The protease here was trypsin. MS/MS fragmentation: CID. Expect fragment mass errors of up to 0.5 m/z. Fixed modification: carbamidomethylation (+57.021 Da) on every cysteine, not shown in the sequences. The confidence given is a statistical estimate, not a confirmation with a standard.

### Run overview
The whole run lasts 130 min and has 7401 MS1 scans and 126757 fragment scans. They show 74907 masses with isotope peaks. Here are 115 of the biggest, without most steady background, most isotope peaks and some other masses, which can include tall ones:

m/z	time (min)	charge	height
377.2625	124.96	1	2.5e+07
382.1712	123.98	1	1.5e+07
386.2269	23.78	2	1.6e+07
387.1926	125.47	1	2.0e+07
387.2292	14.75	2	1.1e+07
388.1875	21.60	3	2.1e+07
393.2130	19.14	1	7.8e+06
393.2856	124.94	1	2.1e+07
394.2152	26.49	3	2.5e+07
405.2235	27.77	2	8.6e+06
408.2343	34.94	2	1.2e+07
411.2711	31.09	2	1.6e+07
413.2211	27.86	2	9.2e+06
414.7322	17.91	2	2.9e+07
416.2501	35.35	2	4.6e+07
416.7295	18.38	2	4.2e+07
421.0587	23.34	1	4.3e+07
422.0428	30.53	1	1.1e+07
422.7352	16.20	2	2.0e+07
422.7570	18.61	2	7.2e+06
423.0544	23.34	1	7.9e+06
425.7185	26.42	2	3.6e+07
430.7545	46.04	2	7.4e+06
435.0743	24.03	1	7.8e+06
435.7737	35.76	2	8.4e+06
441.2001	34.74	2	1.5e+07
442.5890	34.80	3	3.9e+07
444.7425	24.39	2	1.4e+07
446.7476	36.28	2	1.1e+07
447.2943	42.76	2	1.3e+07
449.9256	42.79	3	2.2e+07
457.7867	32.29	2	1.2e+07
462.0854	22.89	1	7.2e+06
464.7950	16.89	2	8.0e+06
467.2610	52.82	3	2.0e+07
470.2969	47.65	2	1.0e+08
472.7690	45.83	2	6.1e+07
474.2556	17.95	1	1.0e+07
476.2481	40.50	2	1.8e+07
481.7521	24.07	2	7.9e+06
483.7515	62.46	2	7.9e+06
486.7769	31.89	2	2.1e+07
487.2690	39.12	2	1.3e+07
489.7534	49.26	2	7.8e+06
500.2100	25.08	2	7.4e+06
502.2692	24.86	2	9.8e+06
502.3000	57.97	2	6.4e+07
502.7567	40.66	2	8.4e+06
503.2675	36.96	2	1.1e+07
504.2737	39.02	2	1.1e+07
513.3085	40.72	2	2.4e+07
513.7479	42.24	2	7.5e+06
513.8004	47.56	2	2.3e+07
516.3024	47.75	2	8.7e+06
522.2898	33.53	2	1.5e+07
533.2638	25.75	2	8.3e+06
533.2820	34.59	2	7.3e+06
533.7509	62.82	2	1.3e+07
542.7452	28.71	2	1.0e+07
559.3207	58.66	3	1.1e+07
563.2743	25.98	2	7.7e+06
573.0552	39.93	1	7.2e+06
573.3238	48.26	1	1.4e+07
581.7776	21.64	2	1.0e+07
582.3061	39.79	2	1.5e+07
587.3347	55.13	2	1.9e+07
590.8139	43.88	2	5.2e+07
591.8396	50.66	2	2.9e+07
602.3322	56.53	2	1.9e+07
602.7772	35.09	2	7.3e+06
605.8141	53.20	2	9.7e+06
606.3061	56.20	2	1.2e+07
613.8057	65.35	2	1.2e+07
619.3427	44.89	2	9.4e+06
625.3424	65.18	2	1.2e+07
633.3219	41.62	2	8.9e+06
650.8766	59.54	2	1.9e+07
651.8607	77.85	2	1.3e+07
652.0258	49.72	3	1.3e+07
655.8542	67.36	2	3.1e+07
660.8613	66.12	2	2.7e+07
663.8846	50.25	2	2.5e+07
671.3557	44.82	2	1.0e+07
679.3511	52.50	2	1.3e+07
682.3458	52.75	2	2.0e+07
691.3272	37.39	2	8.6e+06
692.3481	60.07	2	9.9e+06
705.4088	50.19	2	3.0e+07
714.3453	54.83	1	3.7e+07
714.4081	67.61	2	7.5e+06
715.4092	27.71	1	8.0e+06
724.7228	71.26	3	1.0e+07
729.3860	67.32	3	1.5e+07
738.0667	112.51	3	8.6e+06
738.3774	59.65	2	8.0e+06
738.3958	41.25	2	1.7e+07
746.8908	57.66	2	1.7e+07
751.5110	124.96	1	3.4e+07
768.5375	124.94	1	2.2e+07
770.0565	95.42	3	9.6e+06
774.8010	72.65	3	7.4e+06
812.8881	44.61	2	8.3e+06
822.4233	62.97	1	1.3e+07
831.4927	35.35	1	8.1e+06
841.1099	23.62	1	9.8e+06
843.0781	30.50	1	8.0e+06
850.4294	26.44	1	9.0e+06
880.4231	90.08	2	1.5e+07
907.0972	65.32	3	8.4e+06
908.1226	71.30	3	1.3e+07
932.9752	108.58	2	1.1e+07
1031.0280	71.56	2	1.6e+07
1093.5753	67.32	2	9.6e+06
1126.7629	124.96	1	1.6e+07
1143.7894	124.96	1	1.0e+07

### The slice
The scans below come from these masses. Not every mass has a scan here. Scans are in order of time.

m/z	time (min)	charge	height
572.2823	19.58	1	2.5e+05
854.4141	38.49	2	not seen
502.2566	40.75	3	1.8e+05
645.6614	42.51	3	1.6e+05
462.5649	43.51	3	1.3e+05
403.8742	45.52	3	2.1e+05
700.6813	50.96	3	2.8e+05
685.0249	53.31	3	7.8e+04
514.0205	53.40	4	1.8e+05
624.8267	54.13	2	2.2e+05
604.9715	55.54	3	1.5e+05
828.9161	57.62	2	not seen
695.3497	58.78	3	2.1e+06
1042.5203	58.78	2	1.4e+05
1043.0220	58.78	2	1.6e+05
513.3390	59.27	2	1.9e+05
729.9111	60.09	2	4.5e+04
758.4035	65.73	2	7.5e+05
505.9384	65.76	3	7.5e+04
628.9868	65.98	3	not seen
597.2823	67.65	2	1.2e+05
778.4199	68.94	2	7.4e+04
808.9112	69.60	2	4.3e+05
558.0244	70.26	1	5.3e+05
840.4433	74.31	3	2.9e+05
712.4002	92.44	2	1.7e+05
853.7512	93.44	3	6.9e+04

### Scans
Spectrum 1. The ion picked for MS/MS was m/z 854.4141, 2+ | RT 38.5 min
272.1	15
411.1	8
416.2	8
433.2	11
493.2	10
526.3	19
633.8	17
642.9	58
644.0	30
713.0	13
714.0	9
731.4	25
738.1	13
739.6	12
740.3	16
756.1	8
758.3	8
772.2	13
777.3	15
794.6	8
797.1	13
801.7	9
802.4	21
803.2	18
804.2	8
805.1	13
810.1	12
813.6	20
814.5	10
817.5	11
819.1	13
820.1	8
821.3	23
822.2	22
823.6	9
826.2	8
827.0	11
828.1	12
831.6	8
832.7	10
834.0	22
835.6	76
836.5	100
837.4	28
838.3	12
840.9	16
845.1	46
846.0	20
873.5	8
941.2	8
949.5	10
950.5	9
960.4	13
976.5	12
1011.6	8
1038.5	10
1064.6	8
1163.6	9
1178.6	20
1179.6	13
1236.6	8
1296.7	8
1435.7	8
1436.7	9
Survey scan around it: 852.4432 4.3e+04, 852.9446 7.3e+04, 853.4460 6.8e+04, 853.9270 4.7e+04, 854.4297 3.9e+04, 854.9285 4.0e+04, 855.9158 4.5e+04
Ions assigned:
ion	m/z
y7+	731.4
y8+	802.4
y9+	873.5
y10+	960.4
b11+	976.5
b16+	1435.7
y2+ or a3+	272.1
p-H2O++	845.1
b16+ 13C	1436.7
Best candidate: ALDTASSTSAASSDGLPR at M+1 (0.85) or something else (0.15)

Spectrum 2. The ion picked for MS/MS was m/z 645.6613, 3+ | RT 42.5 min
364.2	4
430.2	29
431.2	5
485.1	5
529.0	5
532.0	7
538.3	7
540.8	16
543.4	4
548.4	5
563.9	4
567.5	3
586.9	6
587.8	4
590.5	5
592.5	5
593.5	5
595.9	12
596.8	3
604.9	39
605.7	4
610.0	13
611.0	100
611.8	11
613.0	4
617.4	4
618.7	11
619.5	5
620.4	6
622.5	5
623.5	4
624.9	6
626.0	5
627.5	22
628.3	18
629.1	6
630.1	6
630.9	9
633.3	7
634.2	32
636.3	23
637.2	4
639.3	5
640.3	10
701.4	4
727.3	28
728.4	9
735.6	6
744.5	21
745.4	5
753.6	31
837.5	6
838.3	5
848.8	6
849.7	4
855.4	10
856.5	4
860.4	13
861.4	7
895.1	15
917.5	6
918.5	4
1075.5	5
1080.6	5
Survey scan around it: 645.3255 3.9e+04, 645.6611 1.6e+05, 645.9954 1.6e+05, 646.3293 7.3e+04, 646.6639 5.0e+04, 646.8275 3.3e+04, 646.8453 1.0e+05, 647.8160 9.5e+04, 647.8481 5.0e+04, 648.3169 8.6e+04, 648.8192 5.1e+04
Ions assigned:
ion	m/z
y4+	430.2
y5+	543.4
y6+	640.3
y7+	727.3
y8+	855.4
y10+	1075.5
y10++	538.3
b8+	860.4
b9+	917.5
b10+	1080.6
b10++	540.8
b11++	604.9
b14++	753.6
b11-H2O++	595.9
b14-H2O++	744.5
b17++ or y17-H2O++	895.1
y4+ 13C	431.2
y7+ 13C	728.4
y8+ 13C	856.5
b8+ 13C	861.4
b9+ 13C	918.5
Best candidate: KELDTSSVGYQSPLPADK (0.99)

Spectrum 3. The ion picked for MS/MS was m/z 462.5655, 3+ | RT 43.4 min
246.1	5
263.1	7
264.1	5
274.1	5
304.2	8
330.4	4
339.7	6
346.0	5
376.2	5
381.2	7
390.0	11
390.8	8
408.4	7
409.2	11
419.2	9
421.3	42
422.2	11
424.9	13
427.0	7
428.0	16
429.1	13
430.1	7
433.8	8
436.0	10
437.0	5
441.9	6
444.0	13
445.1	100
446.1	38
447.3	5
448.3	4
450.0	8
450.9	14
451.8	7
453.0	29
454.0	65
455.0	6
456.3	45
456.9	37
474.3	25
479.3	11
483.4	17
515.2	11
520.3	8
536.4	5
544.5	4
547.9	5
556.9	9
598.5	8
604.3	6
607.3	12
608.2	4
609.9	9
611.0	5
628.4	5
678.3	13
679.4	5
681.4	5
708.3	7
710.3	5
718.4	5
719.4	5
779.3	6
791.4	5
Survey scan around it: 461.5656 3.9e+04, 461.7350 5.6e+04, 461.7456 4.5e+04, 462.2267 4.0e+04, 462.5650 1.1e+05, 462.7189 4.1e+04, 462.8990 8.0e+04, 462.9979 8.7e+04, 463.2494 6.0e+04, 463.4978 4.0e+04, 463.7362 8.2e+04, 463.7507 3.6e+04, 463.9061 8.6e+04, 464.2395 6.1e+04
Ions assigned:
ion	m/z
y2+	274.1
y3+	421.3
y4+	520.3
y6+	678.3
y6++	339.7
b7+	708.3
b8+	779.3
b8++	390.0
b9++	433.8
b10++	483.4
b11++	556.9
b10-H2O++	474.3
b4+ or b9-H2O++	424.9
y5+ or y11++	607.3
p-H2O+++	456.9
y3+ 13C	422.2
y6+ 13C	679.4
Best candidate: GDDHPSVASVFVR (0.99)

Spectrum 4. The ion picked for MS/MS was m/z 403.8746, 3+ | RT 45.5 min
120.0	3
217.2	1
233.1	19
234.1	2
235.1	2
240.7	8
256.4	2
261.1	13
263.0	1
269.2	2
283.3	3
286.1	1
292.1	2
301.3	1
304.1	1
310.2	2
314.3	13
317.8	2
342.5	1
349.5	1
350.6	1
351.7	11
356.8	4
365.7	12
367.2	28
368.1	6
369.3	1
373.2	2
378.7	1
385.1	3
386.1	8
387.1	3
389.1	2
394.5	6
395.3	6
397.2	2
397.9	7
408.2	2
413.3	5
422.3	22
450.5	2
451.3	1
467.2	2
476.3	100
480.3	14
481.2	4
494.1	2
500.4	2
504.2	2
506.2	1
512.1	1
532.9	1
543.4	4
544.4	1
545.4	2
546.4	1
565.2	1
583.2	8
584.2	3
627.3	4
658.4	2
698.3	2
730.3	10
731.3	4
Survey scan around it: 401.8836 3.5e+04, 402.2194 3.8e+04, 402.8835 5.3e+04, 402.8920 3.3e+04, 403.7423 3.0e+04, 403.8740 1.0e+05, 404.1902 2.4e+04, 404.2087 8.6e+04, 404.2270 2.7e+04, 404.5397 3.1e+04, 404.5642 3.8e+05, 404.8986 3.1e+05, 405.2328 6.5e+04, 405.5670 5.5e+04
Ions assigned:
ion	m/z
y3+	367.2
y4+	480.3
y4++	240.7
y5+	627.3
y5++	314.3
b5+	583.2
b6+	730.3
b6++	365.7
b7++	422.3
b5-H2O++	283.3
b7-H2O++	413.3
imm(F)	120.0
y3+ 13C	368.1
y4+ 13C	481.2
b5+ 13C	584.2
b6+ 13C	731.3
Best candidate: CHLTAFLGYK (0.98)

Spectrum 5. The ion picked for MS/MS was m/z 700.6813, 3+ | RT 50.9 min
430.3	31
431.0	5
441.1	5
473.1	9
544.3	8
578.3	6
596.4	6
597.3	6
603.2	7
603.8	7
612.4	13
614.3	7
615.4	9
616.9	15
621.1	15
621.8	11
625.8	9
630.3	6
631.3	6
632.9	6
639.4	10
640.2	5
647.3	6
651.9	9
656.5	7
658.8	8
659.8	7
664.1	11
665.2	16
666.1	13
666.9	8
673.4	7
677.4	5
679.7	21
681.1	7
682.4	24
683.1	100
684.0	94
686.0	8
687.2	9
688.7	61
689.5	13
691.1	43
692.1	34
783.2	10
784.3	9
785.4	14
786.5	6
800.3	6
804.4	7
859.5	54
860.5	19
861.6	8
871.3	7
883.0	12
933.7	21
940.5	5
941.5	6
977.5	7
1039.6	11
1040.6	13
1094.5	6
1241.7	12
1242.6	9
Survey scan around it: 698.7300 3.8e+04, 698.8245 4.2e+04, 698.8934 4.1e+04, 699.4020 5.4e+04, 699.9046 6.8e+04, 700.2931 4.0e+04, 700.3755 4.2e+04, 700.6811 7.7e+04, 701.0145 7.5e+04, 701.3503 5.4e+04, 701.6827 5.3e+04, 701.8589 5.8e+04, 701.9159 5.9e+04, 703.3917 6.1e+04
Ions assigned:
ion	m/z
y4+	473.1
y5+	544.3
y6+	691.1
y8+	859.5
y8++	430.3
y14++	783.2
y16++	883.0
y17++	933.7
b6+	664.1
b10+	1094.5
b11++	621.1
y6-H2O+	673.4
b11-H2O++	612.4
y8+ 13C	860.5
Best candidate: FSTTVKDEEGM[Oxidation]PAFALVNK (0.99)

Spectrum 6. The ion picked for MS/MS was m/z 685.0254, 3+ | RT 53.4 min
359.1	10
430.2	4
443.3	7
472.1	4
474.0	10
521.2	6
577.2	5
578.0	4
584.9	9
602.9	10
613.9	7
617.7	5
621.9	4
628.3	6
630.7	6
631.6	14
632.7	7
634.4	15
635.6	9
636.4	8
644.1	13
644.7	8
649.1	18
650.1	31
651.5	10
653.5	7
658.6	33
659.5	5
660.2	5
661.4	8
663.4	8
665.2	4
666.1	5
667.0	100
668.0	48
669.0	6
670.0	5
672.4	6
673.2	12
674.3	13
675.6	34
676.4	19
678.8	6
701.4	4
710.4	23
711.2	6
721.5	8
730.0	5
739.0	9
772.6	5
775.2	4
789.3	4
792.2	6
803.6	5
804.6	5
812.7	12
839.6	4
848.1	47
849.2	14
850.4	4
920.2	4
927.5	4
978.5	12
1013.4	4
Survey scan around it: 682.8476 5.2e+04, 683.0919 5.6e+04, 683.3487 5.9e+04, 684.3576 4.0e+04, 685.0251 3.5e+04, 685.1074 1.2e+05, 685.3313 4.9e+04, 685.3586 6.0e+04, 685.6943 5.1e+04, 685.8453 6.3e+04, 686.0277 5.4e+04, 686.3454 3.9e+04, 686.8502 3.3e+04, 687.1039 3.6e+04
Ions assigned:
ion	m/z
y3+	359.1
y4+	430.2
y5+	577.2
y6+	634.4
y7+	721.5
y12++	584.9
b7+	772.6
b11++	602.9
b12++	631.6
b13++	667.0
b14++	710.4
b14+++	474.0
b16++	812.7
b17++	848.1
Best candidate: HLDHGVLLVGYGASGFAPSR (0.99)

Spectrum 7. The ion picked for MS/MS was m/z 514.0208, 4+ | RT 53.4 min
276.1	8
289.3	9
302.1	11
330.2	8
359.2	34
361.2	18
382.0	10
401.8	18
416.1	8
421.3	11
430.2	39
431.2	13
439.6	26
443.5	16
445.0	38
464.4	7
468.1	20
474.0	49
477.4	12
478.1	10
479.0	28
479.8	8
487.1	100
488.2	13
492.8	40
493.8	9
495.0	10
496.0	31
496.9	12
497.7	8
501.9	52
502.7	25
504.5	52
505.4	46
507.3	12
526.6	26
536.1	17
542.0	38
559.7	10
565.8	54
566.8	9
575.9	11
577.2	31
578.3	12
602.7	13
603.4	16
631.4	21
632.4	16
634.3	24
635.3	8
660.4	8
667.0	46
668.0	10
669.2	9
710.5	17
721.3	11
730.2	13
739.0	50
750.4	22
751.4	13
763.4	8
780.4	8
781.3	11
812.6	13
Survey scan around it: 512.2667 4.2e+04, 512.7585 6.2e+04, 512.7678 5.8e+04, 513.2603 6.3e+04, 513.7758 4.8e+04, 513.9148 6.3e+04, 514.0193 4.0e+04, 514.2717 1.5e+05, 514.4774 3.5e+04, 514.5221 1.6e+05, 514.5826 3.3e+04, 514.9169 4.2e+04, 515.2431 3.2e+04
The same neutral mass as scan 6, in a different charge state and at about the same time. Recurring here: that scan's b14++, b14+++, b16++, y3+, y4+, y5+, y6+ and y7+.
Ions assigned:
ion	m/z
y3+	359.2
y4+	430.2
y5+	577.2
y6+	634.3
y7+	721.3
b6++	330.2
b8++	443.5
b9++	492.8
b11++	602.7
b12++	631.4
b13++	667.0
b13+++	445.0
b14++	710.5
b14+++	474.0
b15++	739.0
b16++	812.6
b17+++	565.8
y10-H2O++	497.7
y4+ 13C	431.2
y5+ 13C	578.3
y6+ 13C	635.3
Best candidate: HLDHGVLLVGYGASGFAPSR (0.99)

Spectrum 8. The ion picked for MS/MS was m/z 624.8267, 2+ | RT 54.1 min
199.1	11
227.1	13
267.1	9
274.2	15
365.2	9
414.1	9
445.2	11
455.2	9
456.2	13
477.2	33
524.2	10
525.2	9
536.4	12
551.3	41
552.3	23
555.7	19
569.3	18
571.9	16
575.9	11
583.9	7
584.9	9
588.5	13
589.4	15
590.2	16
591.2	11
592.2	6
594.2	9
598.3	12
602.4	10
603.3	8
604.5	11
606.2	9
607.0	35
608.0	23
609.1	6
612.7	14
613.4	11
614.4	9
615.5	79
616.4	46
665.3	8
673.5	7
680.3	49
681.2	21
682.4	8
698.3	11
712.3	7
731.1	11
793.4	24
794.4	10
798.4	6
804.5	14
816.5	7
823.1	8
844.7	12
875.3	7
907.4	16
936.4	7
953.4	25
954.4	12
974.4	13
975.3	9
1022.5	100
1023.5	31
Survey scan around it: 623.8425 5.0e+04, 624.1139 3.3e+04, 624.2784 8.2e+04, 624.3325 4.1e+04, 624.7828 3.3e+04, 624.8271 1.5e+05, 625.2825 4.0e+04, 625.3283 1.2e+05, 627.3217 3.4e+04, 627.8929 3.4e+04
Ions assigned:
ion	m/z
y3+	365.2
y5+	551.3
y6+	680.3
y7+	793.4
y8+	907.4
y9+	1022.5
b2+	227.1
b4+	456.2
b5+	569.3
b6+	698.3
y4-NH3+	477.2
a2+	199.1
p-H2O++	615.5
y6+ 13C	681.2
y7+ 13C	794.4
y9+ 13C	1023.5
Best candidate: LIDNLEGEFAK (0.99)

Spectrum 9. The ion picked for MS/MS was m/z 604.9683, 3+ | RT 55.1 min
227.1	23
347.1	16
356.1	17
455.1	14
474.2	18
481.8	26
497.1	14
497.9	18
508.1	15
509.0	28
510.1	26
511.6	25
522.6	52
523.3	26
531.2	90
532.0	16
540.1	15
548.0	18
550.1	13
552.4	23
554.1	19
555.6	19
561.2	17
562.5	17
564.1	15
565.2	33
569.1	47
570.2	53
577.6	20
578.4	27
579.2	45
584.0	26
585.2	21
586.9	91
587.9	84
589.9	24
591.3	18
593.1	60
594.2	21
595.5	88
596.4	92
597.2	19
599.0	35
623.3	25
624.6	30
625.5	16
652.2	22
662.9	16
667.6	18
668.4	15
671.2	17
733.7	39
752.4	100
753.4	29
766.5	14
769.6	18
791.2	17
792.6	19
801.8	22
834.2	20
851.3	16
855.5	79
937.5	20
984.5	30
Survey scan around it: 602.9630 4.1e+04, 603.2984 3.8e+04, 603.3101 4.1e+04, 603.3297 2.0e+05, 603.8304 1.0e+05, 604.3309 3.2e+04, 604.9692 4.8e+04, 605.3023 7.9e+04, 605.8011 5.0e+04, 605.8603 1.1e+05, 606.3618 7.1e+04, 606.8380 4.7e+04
Ions assigned:
ion	m/z
y3+	347.1
y5+	623.3
y6+	752.4
y7+	851.3
y9++	511.6
y11++	624.6
b4+	565.2
b6+	791.2
b8++	481.8
b9++	531.2
b10++	595.5
b11++	652.2
b12++	733.7
b13++	769.6
b10-H2O++	586.9
p-H2O+++	599.0
y6+ 13C	753.4
Best candidate: RFNFPENGVELYAEK (0.99)

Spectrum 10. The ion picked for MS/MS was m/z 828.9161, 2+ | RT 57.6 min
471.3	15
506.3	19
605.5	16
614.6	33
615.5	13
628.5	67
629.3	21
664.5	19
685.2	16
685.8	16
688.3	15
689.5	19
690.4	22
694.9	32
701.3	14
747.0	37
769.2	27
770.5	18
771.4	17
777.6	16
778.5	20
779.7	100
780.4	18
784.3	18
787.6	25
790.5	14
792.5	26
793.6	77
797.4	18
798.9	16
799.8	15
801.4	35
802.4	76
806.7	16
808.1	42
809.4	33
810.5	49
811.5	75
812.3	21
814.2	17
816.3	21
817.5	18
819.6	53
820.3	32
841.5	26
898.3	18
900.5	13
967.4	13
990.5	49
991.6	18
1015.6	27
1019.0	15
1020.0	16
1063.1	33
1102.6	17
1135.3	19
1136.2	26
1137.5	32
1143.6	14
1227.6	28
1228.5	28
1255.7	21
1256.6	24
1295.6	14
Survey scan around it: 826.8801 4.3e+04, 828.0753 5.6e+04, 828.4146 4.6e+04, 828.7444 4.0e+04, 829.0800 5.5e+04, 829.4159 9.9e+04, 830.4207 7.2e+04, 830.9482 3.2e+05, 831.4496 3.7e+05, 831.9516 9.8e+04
Ions assigned:
ion	m/z
y7+	690.4
y8+	819.6
y10+	990.5
y11+	1137.5
b9+	967.4
b13+	1295.6
p-H2O++	820.3
y10+ 13C	991.6
Best candidate: STAFLFGNEGTGLSQK (0.55) or something else (0.45)

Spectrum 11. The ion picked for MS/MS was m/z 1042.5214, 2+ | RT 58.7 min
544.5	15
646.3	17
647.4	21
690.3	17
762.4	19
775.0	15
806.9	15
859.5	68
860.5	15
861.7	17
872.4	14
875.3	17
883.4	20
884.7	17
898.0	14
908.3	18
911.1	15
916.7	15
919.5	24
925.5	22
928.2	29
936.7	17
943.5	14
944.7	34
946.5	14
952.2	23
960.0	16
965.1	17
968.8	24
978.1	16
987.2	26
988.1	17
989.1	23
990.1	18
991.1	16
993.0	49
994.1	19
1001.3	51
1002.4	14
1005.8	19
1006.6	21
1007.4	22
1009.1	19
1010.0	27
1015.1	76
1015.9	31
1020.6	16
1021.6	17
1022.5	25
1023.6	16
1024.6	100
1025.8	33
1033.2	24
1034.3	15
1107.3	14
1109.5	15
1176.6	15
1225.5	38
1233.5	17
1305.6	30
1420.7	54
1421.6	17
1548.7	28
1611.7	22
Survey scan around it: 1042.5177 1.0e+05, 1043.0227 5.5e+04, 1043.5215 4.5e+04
Compared with scan 5, this peptide measures about 15.99 Da lighter. The peaks in common include scan 5's y8+. Shifted by that mass, divided by the ion's charge: that scan's y14++ to 775.0, y17++ to 925.5.
Ions assigned:
ion	m/z
y8+	859.5
y11+	1176.6
y13+	1420.7
y14+	1548.7
y14++	775.0
y17++	925.5
b11+	1225.5
b15+	1611.7
b6-H2O+	646.3
b6-NH3+	647.4
b7-NH3+ or y7+	762.4
y12+ or b12-NH3+	1305.6
y8+ 13C	860.5
y13+ 13C	1421.6
Best candidate: FSTTVKDEEGMPAFALVNK (0.99)

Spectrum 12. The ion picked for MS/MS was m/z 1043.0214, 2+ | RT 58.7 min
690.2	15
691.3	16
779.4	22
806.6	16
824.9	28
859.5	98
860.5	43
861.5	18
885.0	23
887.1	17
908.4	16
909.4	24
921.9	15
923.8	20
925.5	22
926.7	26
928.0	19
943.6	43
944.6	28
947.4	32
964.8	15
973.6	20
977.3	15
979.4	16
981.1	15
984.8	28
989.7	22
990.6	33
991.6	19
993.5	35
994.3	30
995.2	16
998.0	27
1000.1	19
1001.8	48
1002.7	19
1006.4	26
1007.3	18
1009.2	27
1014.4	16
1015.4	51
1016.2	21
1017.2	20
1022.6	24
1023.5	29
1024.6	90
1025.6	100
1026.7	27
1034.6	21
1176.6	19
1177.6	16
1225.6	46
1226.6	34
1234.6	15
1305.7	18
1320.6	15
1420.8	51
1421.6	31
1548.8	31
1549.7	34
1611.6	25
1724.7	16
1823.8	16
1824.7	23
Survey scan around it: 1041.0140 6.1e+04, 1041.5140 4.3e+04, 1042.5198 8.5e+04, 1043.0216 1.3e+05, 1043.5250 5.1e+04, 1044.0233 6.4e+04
Ions assigned:
ion	m/z
y6+	691.3
y8+	859.5
y9+	990.6
y11+	1176.6
y12+	1305.7
y13+	1420.8
y14+	1548.8
y17++	925.5
b7+	779.4
b8+	908.4
b11+	1225.6
b15+	1611.6
b15++	806.6
b16+	1724.7
b17+	1823.8
y9-NH3+	973.6
y8+ 13C	860.5
y9+ 13C	991.6
y11+ 13C	1177.6
b11+ 13C	1226.6
y13+ 13C	1421.6
y14+ 13C	1549.7
Best candidate: FSTTVKDEEGMPAFALVNK at M+1 (0.99)

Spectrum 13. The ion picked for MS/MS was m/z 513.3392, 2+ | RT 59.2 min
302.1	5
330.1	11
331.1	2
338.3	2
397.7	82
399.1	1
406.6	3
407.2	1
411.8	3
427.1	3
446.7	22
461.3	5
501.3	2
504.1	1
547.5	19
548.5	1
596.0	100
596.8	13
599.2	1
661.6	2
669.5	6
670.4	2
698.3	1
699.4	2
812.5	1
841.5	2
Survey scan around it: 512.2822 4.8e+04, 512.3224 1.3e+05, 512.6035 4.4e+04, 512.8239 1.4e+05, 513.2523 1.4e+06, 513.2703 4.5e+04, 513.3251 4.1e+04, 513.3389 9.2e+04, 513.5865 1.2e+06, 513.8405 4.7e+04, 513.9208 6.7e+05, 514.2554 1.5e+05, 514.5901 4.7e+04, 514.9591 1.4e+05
Ions assigned: no ion series assigned
Best candidate: LAAAGIVGILK (0.90)

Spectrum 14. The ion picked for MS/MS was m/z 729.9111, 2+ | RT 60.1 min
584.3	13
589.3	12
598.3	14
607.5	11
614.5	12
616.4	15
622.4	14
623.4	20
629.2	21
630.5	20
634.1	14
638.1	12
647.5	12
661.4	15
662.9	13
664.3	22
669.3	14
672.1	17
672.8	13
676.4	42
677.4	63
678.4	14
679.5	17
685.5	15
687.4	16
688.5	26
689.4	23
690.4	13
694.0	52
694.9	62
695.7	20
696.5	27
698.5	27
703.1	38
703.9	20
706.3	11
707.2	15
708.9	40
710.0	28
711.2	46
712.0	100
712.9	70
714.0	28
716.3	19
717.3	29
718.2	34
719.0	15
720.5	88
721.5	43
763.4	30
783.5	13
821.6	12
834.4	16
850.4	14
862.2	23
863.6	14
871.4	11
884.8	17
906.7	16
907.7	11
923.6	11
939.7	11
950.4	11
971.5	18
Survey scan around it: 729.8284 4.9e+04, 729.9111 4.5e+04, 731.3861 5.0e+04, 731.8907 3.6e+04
Ions assigned:
ion	m/z
y6+	589.3
y7+	676.4
y8+	763.4
b6+	696.5
b7+	783.5
Best candidate: LLQELVSSAVQSGK (0.90)

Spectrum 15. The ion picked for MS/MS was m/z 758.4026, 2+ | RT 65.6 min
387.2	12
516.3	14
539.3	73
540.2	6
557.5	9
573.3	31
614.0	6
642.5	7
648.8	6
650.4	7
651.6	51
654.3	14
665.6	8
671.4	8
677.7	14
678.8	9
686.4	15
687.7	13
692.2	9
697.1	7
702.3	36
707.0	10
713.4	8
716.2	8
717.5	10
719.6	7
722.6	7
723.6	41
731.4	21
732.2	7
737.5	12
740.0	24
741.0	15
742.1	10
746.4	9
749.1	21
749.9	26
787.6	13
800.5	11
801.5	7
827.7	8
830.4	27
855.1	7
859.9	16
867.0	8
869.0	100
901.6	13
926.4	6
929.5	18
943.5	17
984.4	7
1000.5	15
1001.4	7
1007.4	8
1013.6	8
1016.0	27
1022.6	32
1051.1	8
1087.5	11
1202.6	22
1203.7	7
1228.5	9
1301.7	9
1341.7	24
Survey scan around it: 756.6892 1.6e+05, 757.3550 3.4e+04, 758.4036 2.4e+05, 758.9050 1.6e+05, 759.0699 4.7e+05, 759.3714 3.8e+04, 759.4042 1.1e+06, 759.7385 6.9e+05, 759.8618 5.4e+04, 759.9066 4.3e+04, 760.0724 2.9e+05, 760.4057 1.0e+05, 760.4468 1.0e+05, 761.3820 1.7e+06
Ions assigned:
ion	m/z
y3+	387.2
y5+	573.3
y6+	686.4
y7+	800.5
y8+	929.5
y10+	1087.5
y11+	1202.6
y12+	1301.7
y12++	651.6
b7+	716.2
b8+	830.4
b9+	943.5
b12+	1228.5
b13+	1341.7
y12-H2O++	642.5
b9-NH3+	926.4
y4+ or b5+	516.3
y9+ or b10+	1000.5
y7+ 13C	801.5
y11+ 13C	1203.7
Best candidate: TIVDSAENLGEVLR (0.99)

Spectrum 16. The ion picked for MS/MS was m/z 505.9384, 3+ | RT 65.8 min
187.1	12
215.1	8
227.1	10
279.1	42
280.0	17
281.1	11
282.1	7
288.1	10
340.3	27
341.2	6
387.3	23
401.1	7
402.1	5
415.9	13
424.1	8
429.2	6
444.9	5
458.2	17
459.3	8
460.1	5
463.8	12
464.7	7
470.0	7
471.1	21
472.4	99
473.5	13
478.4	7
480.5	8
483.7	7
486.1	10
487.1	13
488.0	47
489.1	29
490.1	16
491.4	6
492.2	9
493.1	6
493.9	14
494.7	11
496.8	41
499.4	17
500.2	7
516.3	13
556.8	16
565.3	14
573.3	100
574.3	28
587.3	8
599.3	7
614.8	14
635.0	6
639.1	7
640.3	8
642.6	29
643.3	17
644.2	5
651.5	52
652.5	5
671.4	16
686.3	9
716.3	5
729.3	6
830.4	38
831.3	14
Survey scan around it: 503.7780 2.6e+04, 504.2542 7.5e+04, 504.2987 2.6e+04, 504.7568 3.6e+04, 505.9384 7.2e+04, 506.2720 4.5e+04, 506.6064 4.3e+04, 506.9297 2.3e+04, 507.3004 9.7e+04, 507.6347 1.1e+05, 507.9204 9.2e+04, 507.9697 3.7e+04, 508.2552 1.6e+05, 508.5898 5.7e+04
The same neutral mass as scan 15, in a different charge state and at about the same time. Recurring here: that scan's b7+, b8+, y3+, y5+, y6+ and y12++.
Ions assigned:
ion	m/z
y2+	288.1
y3+	387.3
y5+	573.3
y6+	686.3
y12++	651.5
b2+	215.1
b4+	429.2
b6+	587.3
b7+	716.3
b8+	830.4
b8++	415.9
b9++	472.4
b11++	565.3
b12++	614.8
b13++	671.4
a2+	187.1
y4+ or b5+	516.3
y5+ 13C	574.3
b8+ 13C	831.3
Best candidate: TIVDSAENLGEVLR (0.99)

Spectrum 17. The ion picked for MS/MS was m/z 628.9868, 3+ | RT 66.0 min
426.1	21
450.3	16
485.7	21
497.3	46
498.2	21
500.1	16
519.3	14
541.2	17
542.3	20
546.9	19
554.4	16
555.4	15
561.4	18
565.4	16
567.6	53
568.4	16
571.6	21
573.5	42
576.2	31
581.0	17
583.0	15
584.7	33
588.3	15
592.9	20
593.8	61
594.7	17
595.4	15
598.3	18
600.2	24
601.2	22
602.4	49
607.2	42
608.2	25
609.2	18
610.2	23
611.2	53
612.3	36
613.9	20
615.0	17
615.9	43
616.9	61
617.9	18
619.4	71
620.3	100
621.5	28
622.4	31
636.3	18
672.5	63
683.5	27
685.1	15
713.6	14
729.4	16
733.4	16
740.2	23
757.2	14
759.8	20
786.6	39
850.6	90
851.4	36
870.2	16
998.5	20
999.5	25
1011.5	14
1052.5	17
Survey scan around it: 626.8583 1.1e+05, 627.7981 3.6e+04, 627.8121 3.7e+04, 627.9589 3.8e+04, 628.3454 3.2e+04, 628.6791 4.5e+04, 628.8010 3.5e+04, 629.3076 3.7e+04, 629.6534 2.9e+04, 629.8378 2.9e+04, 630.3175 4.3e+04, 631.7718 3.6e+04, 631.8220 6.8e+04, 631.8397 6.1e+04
Ions assigned:
ion	m/z
y8++	485.7
y9++	542.3
y10++	615.9
y11++	672.5
y13++	786.6
y14++	850.6
y14+++	567.6
b5+	541.2
b10++	573.5
b11++	616.9
b6-H2O+	636.3
Best candidate: AIQDILFLACSHPENR at M+1 (0.30) or ALQDLLFLACSHPENR at M+1 (0.30) or ALQDILFLACSHPENR at M+1 (0.30)

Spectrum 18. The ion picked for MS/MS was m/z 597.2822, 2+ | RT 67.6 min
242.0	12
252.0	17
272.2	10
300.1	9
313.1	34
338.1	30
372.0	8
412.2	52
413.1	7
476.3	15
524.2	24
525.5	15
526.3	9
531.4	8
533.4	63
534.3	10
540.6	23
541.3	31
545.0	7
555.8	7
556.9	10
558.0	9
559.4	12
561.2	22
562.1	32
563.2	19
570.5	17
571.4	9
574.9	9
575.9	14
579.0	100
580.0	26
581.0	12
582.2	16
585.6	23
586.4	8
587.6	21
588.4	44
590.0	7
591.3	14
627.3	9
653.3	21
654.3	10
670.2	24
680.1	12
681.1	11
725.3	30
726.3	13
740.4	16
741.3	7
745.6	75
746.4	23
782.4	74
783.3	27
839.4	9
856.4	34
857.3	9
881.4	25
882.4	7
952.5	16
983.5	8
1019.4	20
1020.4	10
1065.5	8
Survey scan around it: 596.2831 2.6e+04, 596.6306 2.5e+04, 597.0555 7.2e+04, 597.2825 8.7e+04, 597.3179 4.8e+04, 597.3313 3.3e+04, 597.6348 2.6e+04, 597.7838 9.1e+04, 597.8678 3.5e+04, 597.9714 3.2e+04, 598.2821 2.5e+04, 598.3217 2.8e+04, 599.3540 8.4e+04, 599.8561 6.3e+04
Ions assigned:
ion	m/z
y2+	338.1
y3+	524.2
y4+	653.3
y5+	782.4
y6+	881.4
y7+	952.5
b2+	242.0
b3+	313.1
b4+	412.2
b5+	541.3
b6+	670.2
b7+	856.4
b8+	1019.4
b7-NH3+	839.4
p-H2O++	588.4
b4+ 13C	413.1
y4+ 13C	654.3
y5+ 13C	783.3
b7+ 13C	857.3
y6+ 13C	882.4
b8+ 13C	1020.4
Best candidate: [Acetyl]-AQAVEEWYR (0.99)

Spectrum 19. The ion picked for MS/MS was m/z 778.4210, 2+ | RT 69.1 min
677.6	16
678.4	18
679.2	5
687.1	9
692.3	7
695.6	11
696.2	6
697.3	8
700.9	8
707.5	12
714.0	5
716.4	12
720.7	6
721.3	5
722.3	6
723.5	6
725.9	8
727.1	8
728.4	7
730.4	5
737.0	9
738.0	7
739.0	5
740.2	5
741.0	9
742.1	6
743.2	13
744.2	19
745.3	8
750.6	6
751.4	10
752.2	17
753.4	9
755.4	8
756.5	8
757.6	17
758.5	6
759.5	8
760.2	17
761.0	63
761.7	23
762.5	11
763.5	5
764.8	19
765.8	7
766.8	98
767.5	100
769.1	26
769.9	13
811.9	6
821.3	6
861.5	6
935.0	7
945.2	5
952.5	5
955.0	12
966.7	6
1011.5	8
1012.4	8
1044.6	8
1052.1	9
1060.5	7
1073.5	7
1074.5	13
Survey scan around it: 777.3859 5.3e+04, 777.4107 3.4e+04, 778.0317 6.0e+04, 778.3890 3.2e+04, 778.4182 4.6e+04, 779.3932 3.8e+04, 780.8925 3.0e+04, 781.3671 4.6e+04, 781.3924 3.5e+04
Ions assigned:
ion	m/z
y9+	1044.6
b7-H2O+	722.3
Best candidate: DIVLAVEENDAVLR (0.40) or something else (0.60)

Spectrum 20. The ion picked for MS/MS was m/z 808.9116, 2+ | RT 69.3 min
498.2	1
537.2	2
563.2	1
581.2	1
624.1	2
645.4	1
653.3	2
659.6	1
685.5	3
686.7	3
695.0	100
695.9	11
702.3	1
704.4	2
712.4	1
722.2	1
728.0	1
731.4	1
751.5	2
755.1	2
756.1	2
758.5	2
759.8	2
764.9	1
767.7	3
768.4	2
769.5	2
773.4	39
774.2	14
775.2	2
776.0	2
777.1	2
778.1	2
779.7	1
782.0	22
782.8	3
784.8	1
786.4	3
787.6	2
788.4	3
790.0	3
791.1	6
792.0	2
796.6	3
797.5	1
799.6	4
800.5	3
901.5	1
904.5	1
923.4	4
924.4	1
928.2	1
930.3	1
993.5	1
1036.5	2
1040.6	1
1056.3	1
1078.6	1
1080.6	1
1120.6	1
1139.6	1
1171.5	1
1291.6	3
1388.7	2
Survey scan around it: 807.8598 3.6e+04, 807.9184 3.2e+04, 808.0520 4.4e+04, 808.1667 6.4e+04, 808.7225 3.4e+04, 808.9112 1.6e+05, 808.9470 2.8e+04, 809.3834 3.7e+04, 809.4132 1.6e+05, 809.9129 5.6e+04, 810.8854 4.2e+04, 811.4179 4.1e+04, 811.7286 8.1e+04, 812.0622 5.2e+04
Ions assigned:
ion	m/z
y9+	923.4
y10+	1036.5
y13+	1291.6
y14++	695.0
y9+ 13C	924.4
Best candidate: DLPPSAIGELSGFDAK (0.45) or DIPPSAIGELSGFDAK (0.45)

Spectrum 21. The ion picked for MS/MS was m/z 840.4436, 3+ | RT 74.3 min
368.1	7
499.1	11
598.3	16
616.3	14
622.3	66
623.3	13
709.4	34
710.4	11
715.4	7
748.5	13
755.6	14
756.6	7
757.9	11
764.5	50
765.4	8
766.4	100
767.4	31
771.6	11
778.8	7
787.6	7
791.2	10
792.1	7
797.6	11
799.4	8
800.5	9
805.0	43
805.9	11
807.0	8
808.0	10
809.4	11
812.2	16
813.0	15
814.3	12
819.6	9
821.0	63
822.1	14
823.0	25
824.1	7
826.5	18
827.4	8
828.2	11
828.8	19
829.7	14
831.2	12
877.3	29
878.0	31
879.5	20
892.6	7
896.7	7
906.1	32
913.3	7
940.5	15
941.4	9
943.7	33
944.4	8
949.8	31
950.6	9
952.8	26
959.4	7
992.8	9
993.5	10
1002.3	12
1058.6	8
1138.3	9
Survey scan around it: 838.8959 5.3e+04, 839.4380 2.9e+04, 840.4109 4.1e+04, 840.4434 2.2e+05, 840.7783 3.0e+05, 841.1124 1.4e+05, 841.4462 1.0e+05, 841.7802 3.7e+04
Ions assigned:
ion	m/z
y6+	622.3
y7+	709.4
y8+	766.4
y9+	879.5
y18++	952.8
y19++	1002.3
b5+	616.3
b8+	959.4
b13++	764.5
b14++	821.0
b15++	877.3
b16++	906.1
b17++	949.8
y14-H2O++	715.4
y18-H2O++	943.7
y20-H2O++	1058.6
b3-H2O+	368.1
b4-H2O+	499.1
b5-H2O+	598.3
b13-H2O++	755.6
b17-H2O++	940.5
y6+ 13C	623.3
y7+ 13C	710.4
y8+ 13C	767.4
Best candidate: EQQMVDLDLQQQALLGSPPPLAK (0.90)

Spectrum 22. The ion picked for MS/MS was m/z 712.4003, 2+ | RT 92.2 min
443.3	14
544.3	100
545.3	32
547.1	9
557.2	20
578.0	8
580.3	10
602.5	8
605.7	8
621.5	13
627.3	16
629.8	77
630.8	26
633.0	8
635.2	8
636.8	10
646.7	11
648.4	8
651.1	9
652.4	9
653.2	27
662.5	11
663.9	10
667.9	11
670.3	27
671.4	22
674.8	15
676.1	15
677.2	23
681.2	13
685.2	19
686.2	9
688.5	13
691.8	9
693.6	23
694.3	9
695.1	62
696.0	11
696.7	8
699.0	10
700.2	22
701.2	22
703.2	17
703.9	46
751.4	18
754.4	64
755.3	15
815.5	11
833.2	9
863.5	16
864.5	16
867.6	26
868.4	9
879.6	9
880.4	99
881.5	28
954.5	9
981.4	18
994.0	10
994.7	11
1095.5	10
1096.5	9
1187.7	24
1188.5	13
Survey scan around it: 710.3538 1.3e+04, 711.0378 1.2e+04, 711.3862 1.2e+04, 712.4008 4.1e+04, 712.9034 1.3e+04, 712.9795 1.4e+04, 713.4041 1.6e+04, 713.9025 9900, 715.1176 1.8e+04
Ions assigned:
ion	m/z
y5+	544.3
y7+	754.4
y8+	867.6
y9+	981.4
y10+	1095.5
b5+	443.3
b6+	557.2
b7+	670.3
b9+	880.4
b12+	1187.7
b7-H2O+	652.4
b9-NH3+	863.5
y5+ 13C	545.3
y7+ 13C	755.3
y8+ 13C	868.4
b9+ 13C	881.5
Best candidate: SGLANNLPLPPLAF (0.90)

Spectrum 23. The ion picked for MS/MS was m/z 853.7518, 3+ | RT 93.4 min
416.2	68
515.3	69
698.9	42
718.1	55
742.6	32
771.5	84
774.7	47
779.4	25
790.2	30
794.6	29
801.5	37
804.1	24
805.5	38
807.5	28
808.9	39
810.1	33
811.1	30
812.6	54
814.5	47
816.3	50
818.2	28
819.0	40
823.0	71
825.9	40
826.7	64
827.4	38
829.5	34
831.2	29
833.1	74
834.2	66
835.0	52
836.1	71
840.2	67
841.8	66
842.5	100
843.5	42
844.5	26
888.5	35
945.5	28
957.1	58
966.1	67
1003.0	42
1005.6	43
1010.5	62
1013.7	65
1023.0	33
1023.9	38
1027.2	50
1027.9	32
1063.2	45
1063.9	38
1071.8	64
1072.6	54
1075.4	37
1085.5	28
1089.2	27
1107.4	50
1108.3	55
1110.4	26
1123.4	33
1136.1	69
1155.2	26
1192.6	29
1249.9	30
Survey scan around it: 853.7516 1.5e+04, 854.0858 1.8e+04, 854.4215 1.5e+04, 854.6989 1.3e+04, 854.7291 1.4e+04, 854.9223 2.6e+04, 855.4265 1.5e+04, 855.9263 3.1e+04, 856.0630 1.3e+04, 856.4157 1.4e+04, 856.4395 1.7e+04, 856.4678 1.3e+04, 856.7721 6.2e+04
Ions assigned:
ion	m/z
y4+	416.2
y5+	515.3
y8+	829.5
y10+	1075.4
y14++	774.7
y15++	831.2
y16++	888.5
y18++	1027.2
b9+	1010.5
b10+	1123.4
b13++	742.6
b17++	966.1
b20++	1107.4
b21++	1136.1
b22++	1192.6
y20-H2O++	1089.2
Best candidate: YSIAANYNILNDMMDNSLVAGLR at M+1 (0.90)

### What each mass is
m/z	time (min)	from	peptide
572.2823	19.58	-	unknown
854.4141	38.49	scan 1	ALDTASSTSAASSDGLPR at M+1
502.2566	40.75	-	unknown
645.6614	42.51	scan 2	KELDTSSVGYQSPLPADK
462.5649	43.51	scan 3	GDDHPSVASVFVR
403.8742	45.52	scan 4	CHLTAFLGYK
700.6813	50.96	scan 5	FSTTVKDEEGM[Oxidation]PAFALVNK
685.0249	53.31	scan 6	HLDHGVLLVGYGASGFAPSR
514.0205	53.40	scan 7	HLDHGVLLVGYGASGFAPSR
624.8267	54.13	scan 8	LIDNLEGEFAK
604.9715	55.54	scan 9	RFNFPENGVELYAEK
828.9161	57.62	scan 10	STAFLFGNEGTGLSQK (uncertain)
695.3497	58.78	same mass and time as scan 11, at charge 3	FSTTVKDEEGMPAFALVNK
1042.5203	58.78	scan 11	FSTTVKDEEGMPAFALVNK
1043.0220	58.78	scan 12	FSTTVKDEEGMPAFALVNK at M+1
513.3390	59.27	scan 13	LAAAGIVGILK
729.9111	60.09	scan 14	LLQELVSSAVQSGK
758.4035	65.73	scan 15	TIVDSAENLGEVLR
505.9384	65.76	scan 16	TIVDSAENLGEVLR
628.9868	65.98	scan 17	AIQDILFLACSHPENR at M+1 (I or L uncertain)
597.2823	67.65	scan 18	[Acetyl]-AQAVEEWYR
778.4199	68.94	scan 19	DIVLAVEENDAVLR (only a guess)
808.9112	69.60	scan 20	DLPPSAIGELSGFDAK (I or L uncertain)
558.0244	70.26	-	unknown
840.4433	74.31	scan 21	EQQMVDLDLQQQALLGSPPPLAK
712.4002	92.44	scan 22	SGLANNLPLPPLAF
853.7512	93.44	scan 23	YSIAANYNILNDMMDNSLVAGLR at M+1